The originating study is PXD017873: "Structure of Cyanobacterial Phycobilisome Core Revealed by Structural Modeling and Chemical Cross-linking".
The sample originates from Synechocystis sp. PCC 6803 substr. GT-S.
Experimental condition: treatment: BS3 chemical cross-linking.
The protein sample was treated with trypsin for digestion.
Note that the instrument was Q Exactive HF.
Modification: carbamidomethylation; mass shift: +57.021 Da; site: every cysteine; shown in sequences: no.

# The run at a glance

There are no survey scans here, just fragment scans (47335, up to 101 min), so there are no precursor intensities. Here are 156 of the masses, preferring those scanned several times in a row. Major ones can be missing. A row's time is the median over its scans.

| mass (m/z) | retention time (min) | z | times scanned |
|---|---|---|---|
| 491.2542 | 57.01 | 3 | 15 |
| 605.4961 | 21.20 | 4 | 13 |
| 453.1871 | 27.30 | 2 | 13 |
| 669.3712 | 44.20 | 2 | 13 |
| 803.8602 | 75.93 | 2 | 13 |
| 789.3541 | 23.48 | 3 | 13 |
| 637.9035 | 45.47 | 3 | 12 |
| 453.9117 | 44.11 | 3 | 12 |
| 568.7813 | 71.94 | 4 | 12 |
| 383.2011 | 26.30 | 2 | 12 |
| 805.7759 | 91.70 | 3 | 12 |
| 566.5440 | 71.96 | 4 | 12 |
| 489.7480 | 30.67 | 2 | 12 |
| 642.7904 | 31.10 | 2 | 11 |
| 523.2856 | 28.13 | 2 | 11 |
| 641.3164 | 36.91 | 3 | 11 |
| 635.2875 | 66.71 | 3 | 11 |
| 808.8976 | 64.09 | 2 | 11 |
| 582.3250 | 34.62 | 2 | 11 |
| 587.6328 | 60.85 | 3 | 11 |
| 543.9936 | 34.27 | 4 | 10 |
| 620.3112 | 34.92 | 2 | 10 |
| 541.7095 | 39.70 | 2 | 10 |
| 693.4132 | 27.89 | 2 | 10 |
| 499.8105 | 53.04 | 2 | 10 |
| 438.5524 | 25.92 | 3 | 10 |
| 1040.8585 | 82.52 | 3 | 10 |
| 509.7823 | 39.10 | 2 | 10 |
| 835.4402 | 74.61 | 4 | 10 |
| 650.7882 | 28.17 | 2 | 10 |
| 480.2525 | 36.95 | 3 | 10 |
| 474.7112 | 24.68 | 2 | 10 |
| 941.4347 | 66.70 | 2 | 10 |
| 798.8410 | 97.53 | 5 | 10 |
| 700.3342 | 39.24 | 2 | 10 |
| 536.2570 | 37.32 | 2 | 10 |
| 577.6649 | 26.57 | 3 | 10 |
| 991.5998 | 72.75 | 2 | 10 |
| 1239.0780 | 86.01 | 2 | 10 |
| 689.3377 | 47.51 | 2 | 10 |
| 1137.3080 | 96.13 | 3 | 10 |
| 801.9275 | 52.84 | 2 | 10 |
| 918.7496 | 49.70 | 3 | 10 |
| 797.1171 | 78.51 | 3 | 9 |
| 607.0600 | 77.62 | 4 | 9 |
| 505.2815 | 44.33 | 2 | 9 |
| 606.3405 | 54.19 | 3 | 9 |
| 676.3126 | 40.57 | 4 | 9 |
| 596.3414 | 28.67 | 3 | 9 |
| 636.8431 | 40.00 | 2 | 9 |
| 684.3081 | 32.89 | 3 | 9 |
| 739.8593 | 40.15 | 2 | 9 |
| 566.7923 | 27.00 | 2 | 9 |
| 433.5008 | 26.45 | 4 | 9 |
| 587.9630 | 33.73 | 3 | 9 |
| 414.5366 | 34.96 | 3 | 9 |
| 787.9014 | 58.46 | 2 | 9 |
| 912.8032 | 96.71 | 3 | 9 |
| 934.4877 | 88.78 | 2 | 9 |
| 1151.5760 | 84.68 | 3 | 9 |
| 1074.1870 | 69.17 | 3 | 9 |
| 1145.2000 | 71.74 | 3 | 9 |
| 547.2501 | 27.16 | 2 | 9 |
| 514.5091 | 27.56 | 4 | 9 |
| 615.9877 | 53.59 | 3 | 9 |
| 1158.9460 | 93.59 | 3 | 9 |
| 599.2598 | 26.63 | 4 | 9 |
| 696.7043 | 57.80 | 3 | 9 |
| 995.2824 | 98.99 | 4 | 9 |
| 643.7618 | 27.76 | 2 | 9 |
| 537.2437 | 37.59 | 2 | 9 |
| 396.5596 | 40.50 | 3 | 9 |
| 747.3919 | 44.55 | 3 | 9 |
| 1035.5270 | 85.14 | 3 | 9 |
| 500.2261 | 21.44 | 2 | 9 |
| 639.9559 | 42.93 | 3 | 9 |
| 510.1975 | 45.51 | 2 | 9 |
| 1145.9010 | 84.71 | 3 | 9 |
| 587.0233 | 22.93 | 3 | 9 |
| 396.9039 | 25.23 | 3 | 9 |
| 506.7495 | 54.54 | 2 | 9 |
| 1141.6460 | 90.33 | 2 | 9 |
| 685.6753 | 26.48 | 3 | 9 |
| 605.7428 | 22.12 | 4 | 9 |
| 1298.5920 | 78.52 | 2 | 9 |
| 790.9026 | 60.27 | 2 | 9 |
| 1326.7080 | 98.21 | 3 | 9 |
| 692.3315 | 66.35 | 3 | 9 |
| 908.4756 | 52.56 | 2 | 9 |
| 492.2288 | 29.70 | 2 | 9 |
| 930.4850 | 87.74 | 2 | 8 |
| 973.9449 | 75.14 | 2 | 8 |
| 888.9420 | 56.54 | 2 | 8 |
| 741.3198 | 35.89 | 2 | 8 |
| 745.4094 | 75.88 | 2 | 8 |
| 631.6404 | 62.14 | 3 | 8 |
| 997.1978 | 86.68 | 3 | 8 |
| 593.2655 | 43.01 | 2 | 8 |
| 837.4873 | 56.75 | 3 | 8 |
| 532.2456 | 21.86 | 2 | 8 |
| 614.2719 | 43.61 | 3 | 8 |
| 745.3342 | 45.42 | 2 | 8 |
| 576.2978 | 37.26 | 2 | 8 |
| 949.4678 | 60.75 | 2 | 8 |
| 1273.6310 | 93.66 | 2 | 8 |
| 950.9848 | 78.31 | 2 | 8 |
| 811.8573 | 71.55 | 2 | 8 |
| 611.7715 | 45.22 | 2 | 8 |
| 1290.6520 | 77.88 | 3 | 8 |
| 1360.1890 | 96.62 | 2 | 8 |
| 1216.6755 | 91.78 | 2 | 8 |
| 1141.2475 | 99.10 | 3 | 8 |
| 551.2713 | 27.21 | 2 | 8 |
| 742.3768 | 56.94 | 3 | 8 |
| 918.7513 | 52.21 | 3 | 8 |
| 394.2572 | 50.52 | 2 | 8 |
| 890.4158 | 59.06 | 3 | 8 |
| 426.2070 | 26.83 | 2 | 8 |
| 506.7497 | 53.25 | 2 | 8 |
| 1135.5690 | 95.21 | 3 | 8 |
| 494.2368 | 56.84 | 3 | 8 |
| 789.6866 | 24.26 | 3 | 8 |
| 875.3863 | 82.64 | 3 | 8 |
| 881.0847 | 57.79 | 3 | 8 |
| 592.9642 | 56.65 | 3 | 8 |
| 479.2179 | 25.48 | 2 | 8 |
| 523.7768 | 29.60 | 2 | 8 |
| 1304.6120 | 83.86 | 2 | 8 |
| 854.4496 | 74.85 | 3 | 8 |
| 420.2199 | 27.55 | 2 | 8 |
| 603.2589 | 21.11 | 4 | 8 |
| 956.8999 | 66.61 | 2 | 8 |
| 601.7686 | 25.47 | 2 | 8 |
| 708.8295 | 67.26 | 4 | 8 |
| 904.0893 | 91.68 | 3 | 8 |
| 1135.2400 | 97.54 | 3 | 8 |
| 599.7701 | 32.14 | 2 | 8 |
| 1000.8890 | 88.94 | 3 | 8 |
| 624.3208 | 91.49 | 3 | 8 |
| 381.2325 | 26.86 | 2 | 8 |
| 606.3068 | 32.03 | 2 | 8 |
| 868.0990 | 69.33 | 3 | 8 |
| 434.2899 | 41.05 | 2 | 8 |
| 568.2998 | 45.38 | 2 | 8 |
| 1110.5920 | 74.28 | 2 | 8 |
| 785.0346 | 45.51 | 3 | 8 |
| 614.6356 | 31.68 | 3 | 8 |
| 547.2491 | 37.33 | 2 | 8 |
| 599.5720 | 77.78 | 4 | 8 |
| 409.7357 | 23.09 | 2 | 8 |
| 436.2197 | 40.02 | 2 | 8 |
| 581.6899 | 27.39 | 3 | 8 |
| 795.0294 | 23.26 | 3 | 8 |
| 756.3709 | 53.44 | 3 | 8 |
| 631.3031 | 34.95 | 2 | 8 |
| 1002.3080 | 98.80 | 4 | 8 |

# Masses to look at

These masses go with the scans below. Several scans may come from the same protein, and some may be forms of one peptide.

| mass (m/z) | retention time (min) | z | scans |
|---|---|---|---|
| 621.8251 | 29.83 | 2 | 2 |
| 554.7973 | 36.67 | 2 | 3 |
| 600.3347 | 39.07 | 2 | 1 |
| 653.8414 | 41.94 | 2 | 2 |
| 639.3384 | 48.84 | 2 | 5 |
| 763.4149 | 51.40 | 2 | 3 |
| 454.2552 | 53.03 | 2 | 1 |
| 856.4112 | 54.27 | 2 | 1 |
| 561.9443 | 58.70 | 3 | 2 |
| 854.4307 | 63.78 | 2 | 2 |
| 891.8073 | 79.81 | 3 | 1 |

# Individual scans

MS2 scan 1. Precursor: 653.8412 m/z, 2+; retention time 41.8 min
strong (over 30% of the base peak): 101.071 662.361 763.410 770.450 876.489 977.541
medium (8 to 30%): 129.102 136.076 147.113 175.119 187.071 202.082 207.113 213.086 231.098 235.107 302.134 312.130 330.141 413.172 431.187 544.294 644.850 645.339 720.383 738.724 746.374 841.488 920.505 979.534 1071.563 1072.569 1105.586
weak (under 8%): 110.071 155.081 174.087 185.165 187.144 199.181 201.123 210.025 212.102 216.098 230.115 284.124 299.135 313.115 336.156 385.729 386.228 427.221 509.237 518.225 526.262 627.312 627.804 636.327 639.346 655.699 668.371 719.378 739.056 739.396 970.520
Interpreted peaks:
m/z 175.119: y1 +R
m/z 662.361: y5
m/z 763.410: y6 +T
m/z 876.489: y7 +L
m/z 977.541: y8 +T
m/z 202.082: b2 +NS
m/z 330.141: b3 +Q
m/z 431.187: b4 +T
m/z 544.294: y9-H2O++
m/z 312.130: b3-H2O
m/z 313.115: b3-NH3
m/z 526.262: b5-H2O
m/z 627.312: b6-H2O
m/z 174.087: a2
m/z 212.102: internal QT-H2O
m/z 216.098: internal SQ
m/z 230.115: internal QT
m/z 101.071: imm(Q)
m/z 136.076: imm(Y)
What it could be:
1. NSQTLTPYLNR (99%)
From: Protease (pqqE, P74305)

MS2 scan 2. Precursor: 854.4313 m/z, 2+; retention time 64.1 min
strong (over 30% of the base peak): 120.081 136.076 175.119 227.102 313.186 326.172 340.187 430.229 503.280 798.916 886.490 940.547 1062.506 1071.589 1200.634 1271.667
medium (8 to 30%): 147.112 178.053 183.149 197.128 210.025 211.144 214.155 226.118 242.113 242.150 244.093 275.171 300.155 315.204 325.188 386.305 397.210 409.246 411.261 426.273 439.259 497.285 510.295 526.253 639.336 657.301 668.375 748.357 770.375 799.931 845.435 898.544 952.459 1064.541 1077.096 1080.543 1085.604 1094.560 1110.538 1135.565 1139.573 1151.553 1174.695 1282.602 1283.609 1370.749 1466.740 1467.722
Interpreted peaks:
m/z 147.112: y1 +K
m/z 430.229: y4 +PAD
m/z 748.357: y7 +NGF
m/z 952.459: y9 +GF
m/z 1151.553: y11 +AQ
m/z 1282.602: y12 +M
m/z 242.150: b2 +QL
m/z 313.186: b3 +A
m/z 426.273: b4 +L
m/z 1062.506: y10-H2O
m/z 409.246: b4-NH3
m/z 214.155: a2
m/z 845.435: parent-H2O++
m/z 120.081: imm(F)
m/z 1283.609: y12 13C
What it could be:
1. QLALMAQGFNGFPADK (99%)
From: Protease (pqqE, P74305)

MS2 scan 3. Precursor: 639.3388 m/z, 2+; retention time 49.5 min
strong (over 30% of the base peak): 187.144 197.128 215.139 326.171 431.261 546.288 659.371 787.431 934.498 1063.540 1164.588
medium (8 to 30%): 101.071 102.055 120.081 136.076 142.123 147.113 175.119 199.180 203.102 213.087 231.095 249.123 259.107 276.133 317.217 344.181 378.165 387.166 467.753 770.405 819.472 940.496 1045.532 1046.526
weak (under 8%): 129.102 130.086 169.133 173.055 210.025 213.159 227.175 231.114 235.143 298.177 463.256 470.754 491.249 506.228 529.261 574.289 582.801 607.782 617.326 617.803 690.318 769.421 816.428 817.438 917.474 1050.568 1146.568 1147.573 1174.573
Interpreted peaks:
m/z 147.113: y1 +K
m/z 317.217: y3 +GL
m/z 431.261: y4 +N
m/z 546.288: y5 +D
m/z 659.371: y6 +L
m/z 787.431: y7 +Q
m/z 934.498: y8 +F
m/z 467.753: y8++
m/z 1063.540: y9 +E
m/z 1164.588: y10 +T
m/z 582.801: y10++
m/z 215.139: b2 +IT
m/z 344.181: b3 +E
m/z 491.249: b4 +F
m/z 129.102: y1-H2O
m/z 130.086: y1-NH3
m/z 529.261: y5-NH3
m/z 769.421: y7-H2O
m/z 770.405: y7-NH3
m/z 917.474: y8-NH3
m/z 1045.532: y9-H2O
m/z 1146.568: y10-H2O
m/z 574.289: y10-NH3++
m/z 197.128: b2-H2O
m/z 326.171: b3-H2O
m/z 187.144: a2
m/z 463.256: a4
m/z 203.102: internal TE-CO
m/z 213.087: internal TE-H2O
m/z 231.095: internal TE
m/z 276.133: internal FQ
m/z 378.165: internal TEF
m/z 506.228: internal TEFQ
m/z 101.071: imm(Q)
m/z 102.055: imm(E)
m/z 120.081: imm(F)
m/z 1046.526: y9-H2O 13C
What it could be:
1. ITEFQLDNGLK (99%)
From: Protease (pqqE, P74305)

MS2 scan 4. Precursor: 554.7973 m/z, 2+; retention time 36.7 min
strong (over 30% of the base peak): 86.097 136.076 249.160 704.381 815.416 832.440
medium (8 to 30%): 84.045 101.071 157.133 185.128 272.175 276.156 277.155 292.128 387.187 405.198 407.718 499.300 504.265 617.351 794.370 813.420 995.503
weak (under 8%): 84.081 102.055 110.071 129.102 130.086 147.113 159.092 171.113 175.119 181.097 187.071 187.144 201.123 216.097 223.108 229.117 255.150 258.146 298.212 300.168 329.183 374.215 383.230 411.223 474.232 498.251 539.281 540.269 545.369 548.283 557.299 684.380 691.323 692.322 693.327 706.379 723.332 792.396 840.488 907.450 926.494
Interpreted peaks:
m/z 147.113: y1 +K
m/z 276.156: y2 +E
m/z 405.198: y3 +E
m/z 504.265: y4 +V
m/z 617.351: y5 +L
m/z 704.381: y6 +S
m/z 832.440: y7 +Q
m/z 995.503: y8 +Y
m/z 498.251: y8++
m/z 277.155: b2 +LY
m/z 129.102: y1-H2O
m/z 130.086: y1-NH3
m/z 258.146: y2-H2O
m/z 387.187: y3-H2O
m/z 407.718: y7-H2O++
m/z 474.232: b4-H2O
m/z 249.160: a2
m/z 201.123: internal SL
m/z 216.097: internal QS
m/z 229.117: internal VE
m/z 292.128: internal YQ
m/z 329.183: internal QSL
m/z 84.045: imm(E-H2O)
m/z 84.081: imm(K-NH3)
m/z 86.097: imm(L/I)
m/z 101.071: imm(Q)
m/z 102.055: imm(E)
m/z 136.076: imm(Y)
What it could be:
1. LYQSLVEEK (99%)
From: Protease (pqqE, P74305)

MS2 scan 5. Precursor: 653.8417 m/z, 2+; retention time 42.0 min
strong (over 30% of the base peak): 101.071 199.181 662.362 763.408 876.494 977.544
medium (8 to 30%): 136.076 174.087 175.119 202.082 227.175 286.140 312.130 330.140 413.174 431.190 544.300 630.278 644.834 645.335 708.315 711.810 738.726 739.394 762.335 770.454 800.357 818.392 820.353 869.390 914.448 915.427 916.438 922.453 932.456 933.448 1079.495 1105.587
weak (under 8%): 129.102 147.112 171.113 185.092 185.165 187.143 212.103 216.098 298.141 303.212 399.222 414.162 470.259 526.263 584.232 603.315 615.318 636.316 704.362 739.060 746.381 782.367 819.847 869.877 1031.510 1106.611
Same precursor as scan 1 and at about the same time. Recurring here: scan 1's b2, b3, b4, y1, y5, y6, y7 and y8.
Interpreted peaks:
m/z 175.119: y1 +R
m/z 662.362: y5
m/z 763.408: y6 +T
m/z 876.494: y7 +L
m/z 977.544: y8 +T
m/z 1105.587: y9 +Q
m/z 202.082: b2 +NS
m/z 330.140: b3 +Q
m/z 431.190: b4 +T
m/z 746.381: y6-NH3
m/z 544.300: y9-H2O++
m/z 312.130: b3-H2O
m/z 413.174: b4-H2O
m/z 414.162: b4-NH3
m/z 526.263: b5-H2O
m/z 174.087: a2
m/z 644.834: parent-H2O++
m/z 645.335: parent-NH3++
m/z 216.098: internal SQ
m/z 101.071: imm(Q)
m/z 136.076: imm(Y)
What it could be:
1. NSQTLTPYLNR (99%)
From: Protease (pqqE, P74305)

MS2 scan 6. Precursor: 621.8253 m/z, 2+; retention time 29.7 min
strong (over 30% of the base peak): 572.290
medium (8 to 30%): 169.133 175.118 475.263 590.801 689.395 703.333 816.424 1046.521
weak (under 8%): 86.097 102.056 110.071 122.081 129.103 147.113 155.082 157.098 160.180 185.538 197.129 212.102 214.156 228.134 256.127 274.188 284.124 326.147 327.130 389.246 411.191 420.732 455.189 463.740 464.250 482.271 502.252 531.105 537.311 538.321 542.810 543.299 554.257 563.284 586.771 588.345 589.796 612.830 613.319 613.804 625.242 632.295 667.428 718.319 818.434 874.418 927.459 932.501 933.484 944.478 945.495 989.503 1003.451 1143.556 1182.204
Interpreted peaks:
m/z 175.118: y1 +R
m/z 274.188: y2 +V
m/z 475.263: y4 +SN
m/z 588.345: y5 +I
m/z 689.395: y6 +T
m/z 818.434: y7 +E
m/z 989.503: y9 +GN
m/z 1046.521: y10 +G
m/z 572.290: y11++ +P
m/z 197.129: b2 +VP
m/z 554.257: b6
m/z 563.284: y11-H2O++
m/z 169.133: a2
m/z 613.319: parent-NH3++
m/z 155.082: internal PG
m/z 212.102: internal PGG
m/z 326.147: internal PGGN
m/z 455.189: internal PGGNE
m/z 86.097: imm(L/I)
m/z 102.056: imm(E)
What it could be:
1. VPGGNETISNVR (99%)
From: Aspartate--tRNA(Asp/Asn) ligase (aspS, P73851)

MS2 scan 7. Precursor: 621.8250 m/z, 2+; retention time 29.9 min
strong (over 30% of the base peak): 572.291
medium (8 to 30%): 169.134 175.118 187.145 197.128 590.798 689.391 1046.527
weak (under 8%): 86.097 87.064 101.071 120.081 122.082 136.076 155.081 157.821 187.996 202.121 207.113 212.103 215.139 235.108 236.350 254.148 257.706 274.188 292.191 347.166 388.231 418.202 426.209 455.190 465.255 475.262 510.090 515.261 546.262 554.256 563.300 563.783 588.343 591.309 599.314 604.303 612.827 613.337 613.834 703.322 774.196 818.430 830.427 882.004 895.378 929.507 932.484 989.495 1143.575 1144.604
Same precursor as scan 6 and at about the same time. The peaks in common include that scan's y2, y4, y5, y6, y7, y9, y10 and y11++.
Interpreted peaks:
m/z 175.118: y1 +R
m/z 274.188: y2 +V
m/z 388.231: y3 +N
m/z 475.262: y4 +S
m/z 588.343: y5 +I
m/z 689.391: y6 +T
m/z 818.430: y7 +E
m/z 932.484: y8 +N
m/z 989.495: y9 +G
m/z 1046.527: y10 +G
m/z 1143.575: y11 +P
m/z 572.291: y11++
m/z 197.128: b2 +VP
m/z 254.148: b3 +G
m/z 554.256: b6 +GNE
m/z 563.783: y11-NH3++
m/z 169.134: a2
m/z 612.827: parent-H2O++
m/z 155.081: internal PG
m/z 187.145: internal TI-CO
m/z 212.103: internal PGG
m/z 215.139: internal TI
m/z 455.190: internal PGGNE
m/z 86.097: imm(L/I)
What it could be:
1. VPGGNETISNVR (99%)
From: Aspartate--tRNA(Asp/Asn) ligase (aspS, P73851)

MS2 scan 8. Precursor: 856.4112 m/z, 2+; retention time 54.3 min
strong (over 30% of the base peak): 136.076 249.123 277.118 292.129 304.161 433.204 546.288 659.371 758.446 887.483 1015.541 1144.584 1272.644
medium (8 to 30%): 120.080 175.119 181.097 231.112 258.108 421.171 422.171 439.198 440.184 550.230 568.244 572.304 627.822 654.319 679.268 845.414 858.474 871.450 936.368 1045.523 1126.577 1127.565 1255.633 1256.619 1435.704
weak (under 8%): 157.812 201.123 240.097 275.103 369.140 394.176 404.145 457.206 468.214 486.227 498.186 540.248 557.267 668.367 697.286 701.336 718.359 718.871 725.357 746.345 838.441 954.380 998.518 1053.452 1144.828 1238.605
Interpreted peaks:
m/z 175.119: y1 +R
m/z 304.161: y2 +E
m/z 433.204: y3 +E
m/z 546.288: y4 +L
m/z 659.371: y5 +I
m/z 758.446: y6 +V
m/z 887.483: y7 +E
m/z 1015.541: y8 +Q
m/z 1144.584: y9 +E
m/z 1272.644: y10 +Q
m/z 1435.704: y11 +Y
m/z 718.359: y11++
m/z 277.118: b2 +EF
m/z 440.184: b3 +Y
m/z 568.244: b4 +Q
m/z 697.286: b5 +E
m/z 954.380: b7 +QE
m/z 1053.452: b8 +V
m/z 998.518: y8-NH3
m/z 1126.577: y9-H2O
m/z 1127.565: y9-NH3
m/z 627.822: y10-H2O++
m/z 422.171: b3-H2O
m/z 550.230: b4-H2O
m/z 679.268: b5-H2O
m/z 936.368: b7-H2O
m/z 249.123: a2
m/z 540.248: a4
m/z 240.097: internal QE-H2O
m/z 258.108: internal QE
m/z 292.129: internal YQ
m/z 421.171: internal YQE
m/z 439.198: internal FYQ
m/z 120.080: imm(F)
m/z 136.076: imm(Y)
What it could be:
1. EFYQEQEVILEER (99%)
From: Protease (pqqE, P74305)

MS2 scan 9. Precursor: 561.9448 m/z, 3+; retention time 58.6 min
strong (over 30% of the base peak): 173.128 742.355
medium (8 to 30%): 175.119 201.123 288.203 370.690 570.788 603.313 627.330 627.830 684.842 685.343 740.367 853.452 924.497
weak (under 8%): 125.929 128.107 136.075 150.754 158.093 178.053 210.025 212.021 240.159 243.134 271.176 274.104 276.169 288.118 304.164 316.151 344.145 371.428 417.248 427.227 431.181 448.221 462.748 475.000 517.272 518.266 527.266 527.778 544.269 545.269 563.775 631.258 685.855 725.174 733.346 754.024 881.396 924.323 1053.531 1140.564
Interpreted peaks:
m/z 175.119: y1 +R
m/z 304.164: y2 +E
m/z 417.248: y3 +I
m/z 603.313: y5 +GE
m/z 740.367: y6 +H
m/z 370.690: y6++
m/z 853.452: y7 +L
m/z 427.227: y7++
m/z 924.497: y8 +A
m/z 462.748: y8++
m/z 1053.531: y9 +E
m/z 527.266: y9++
m/z 1140.564: y10 +S
m/z 570.788: y10++
m/z 627.330: y11++ +L
m/z 684.842: y12++ +D
m/z 742.355: y13++ +D
m/z 201.123: b2 +SL
m/z 316.151: b3 +D
m/z 431.181: b4 +D
m/z 544.269: b5 +L
m/z 158.093: y1-NH3
m/z 518.266: y9-H2O++
m/z 733.346: y13-H2O++
m/z 173.128: a2
m/z 243.134: internal EI
m/z 288.118: internal SEA
m/z 344.145: internal LDD
m/z 627.830: y11++ 13C
m/z 685.343: y12++ 13C
What it could be:
1. SLDDLSEALHGEIER (99%)
From: Protease (pqqE, P74305)

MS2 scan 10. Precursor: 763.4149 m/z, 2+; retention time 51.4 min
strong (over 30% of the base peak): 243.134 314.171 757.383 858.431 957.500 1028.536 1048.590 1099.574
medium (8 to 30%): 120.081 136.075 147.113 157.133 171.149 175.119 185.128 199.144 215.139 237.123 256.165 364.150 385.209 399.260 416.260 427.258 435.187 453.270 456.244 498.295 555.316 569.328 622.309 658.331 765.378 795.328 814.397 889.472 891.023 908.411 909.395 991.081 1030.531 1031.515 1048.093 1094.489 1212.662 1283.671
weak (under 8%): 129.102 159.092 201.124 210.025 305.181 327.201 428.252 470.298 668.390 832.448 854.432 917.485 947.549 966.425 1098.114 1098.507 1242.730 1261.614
Interpreted peaks:
m/z 175.119: y1 +R
m/z 416.260: y3 +IQ
m/z 757.383: y6 +PED
m/z 858.431: y7 +T
m/z 957.500: y8 +V
m/z 1028.536: y9 +A
m/z 1099.574: y10 +A
m/z 1212.662: y11 +I
m/z 243.134: b2 +LE
m/z 314.171: b3 +A
m/z 427.258: b4 +I
m/z 498.295: b5 +A
m/z 569.328: b6 +A
m/z 215.139: a2
m/z 399.260: a4
m/z 470.298: a5
m/z 157.133: internal AI-CO
m/z 185.128: internal AI
m/z 201.124: internal VT
m/z 256.165: internal AIA
m/z 327.201: internal AIAA
m/z 385.209: internal EAIA
What it could be:
1. LEAIAAVTPEDIQR (99%)
From: Protease (pqqE, P74305)

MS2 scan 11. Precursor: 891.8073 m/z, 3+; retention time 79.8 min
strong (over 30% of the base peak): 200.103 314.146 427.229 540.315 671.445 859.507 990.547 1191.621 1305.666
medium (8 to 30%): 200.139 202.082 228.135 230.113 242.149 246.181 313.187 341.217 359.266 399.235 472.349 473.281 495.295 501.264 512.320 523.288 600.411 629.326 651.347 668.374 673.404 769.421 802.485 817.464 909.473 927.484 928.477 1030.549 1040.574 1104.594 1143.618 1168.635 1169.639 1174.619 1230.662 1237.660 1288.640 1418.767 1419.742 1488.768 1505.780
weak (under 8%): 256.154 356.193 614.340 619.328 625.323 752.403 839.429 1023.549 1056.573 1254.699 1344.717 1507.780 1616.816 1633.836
Interpreted peaks:
m/z 246.181: y2 +VK
m/z 359.266: y3 +L
m/z 472.349: y4 +L
m/z 600.411: y5 +Q
m/z 671.445: y6 +A
m/z 802.485: y7 +M
m/z 859.507: y8 +G
m/z 990.547: y9 +M
m/z 1104.594: y10 +N
m/z 1191.621: y11 +S
m/z 1305.666: y12 +N
m/z 1505.780: y14 +SL
m/z 1633.836: y15 +Q
m/z 1237.660: y23++
m/z 200.103: b2 +AQ
m/z 314.146: b3 +N
m/z 427.229: b4 +L
m/z 540.315: b5 +L
m/z 668.374: b6 +Q
m/z 769.421: b7 +T
m/z 927.484: b9 +SA
m/z 1040.574: b10 +L
m/z 1168.635: b11 +Q
m/z 1288.640: y12-NH3
m/z 1488.768: y14-NH3
m/z 1616.816: y15-NH3
m/z 523.288: b5-NH3
m/z 651.347: b6-NH3
m/z 839.429: b8-NH3
m/z 1023.549: b10-NH3
m/z 399.235: a4
m/z 512.320: a5
m/z 200.139: internal NL-CO
m/z 202.082: internal NS
m/z 228.135: internal NL
m/z 230.113: internal QT
m/z 242.149: internal LQ
m/z 313.187: internal ALQ
m/z 341.217: internal NLL
m/z 356.193: internal QNL
m/z 1169.639: b11 13C
What it could be:
1. AQNLLQTSALQSLNSNMGMAQLLVK (99%)
From: Protease (pqqE, P74305)

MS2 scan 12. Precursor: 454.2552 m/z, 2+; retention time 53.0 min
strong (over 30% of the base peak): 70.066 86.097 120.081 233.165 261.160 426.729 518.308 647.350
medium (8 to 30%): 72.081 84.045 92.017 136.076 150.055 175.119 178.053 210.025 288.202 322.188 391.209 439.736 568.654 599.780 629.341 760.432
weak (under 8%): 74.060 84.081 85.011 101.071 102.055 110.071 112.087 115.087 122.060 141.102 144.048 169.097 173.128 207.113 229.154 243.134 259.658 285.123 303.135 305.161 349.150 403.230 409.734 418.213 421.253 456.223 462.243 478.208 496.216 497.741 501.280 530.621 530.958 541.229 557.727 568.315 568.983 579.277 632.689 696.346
Interpreted peaks:
m/z 175.119: y1 +R
m/z 322.188: y2 +F
m/z 421.253: y3 +V
m/z 518.308: y4 +P
m/z 259.658: y4++
m/z 647.350: y5 +E
m/z 760.432: y6 +L
m/z 261.160: b2 +FL
m/z 305.161: y2-NH3
m/z 501.280: y4-NH3
m/z 629.341: y5-H2O
m/z 568.315: b5-H2O
m/z 233.165: a2
m/z 243.134: internal LE
m/z 70.066: imm(P)
m/z 72.081: imm(V)
m/z 84.045: imm(E-H2O)
m/z 86.097: imm(L/I)
m/z 102.055: imm(E)
m/z 112.087: imm(R-NH3)
m/z 120.081: imm(F)
What it could be:
1. FLEPVFR (99%)
From: Protease (pqqE, P74305)

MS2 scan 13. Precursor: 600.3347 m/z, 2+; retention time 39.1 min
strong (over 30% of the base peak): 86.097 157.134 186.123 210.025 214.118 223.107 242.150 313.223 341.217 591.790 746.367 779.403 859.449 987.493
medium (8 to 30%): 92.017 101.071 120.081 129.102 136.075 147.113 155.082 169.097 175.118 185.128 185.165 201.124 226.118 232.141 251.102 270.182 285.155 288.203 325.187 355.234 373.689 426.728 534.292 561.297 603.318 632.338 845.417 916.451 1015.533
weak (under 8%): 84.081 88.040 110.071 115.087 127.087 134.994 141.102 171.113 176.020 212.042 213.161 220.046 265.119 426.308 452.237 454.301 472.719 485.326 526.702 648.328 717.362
Interpreted peaks:
m/z 147.113: y1 +K
m/z 534.292: y5
m/z 746.367: y7 +PD
m/z 373.689: y7++
m/z 859.449: y8 +I
m/z 1015.533: y10 +GV
m/z 185.128: b2 +AI
m/z 242.150: b3 +G
m/z 341.217: b4 +V
m/z 454.301: b5 +I
m/z 129.102: y1-H2O
m/z 201.124: y2-NH3
m/z 157.134: a2
m/z 313.223: a4
m/z 426.308: a5
m/z 270.182: internal IGV
m/z 84.081: imm(K-NH3)
m/z 86.097: imm(L/I)
m/z 88.040: imm(D)
What it could be:
1. AIGVIPDTTNAK (99%)
From: Sll0224 protein (sll0224, P72707)

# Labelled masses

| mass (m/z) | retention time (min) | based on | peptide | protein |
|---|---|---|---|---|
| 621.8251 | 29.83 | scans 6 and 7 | VPGGNETISNVR | aspS |
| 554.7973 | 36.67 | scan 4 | LYQSLVEEK | pqqE |
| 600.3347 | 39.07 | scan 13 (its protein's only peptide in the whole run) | AIGVIPDTTNAK | Sll0224 protein (P72707) (rests on one peptide) |
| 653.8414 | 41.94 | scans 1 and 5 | NSQTLTPYLNR | pqqE |
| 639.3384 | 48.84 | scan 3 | ITEFQLDNGLK | pqqE |
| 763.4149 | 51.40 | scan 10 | LEAIAAVTPEDIQR | pqqE |
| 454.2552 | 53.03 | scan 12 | FLEPVFR | pqqE |
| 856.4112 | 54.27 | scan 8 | EFYQEQEVILEER | pqqE |
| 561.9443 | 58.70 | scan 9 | SLDDLSEALHGEIER | pqqE |
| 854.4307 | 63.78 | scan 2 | QLALMAQGFNGFPADK | pqqE |
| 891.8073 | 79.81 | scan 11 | AQNLLQTSALQSLNSNMGMAQLLVK | pqqE |

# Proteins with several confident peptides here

- Scans 1, 2, 3, 4, 5, 8, 9, 10, 11 and 12: 9 peptides of Protease (pqqE, P74305). These scans cover residues 44-54, 59-69, 216-235, 381-405, 421-435, 449-473 and 488-501 of its 524 residues.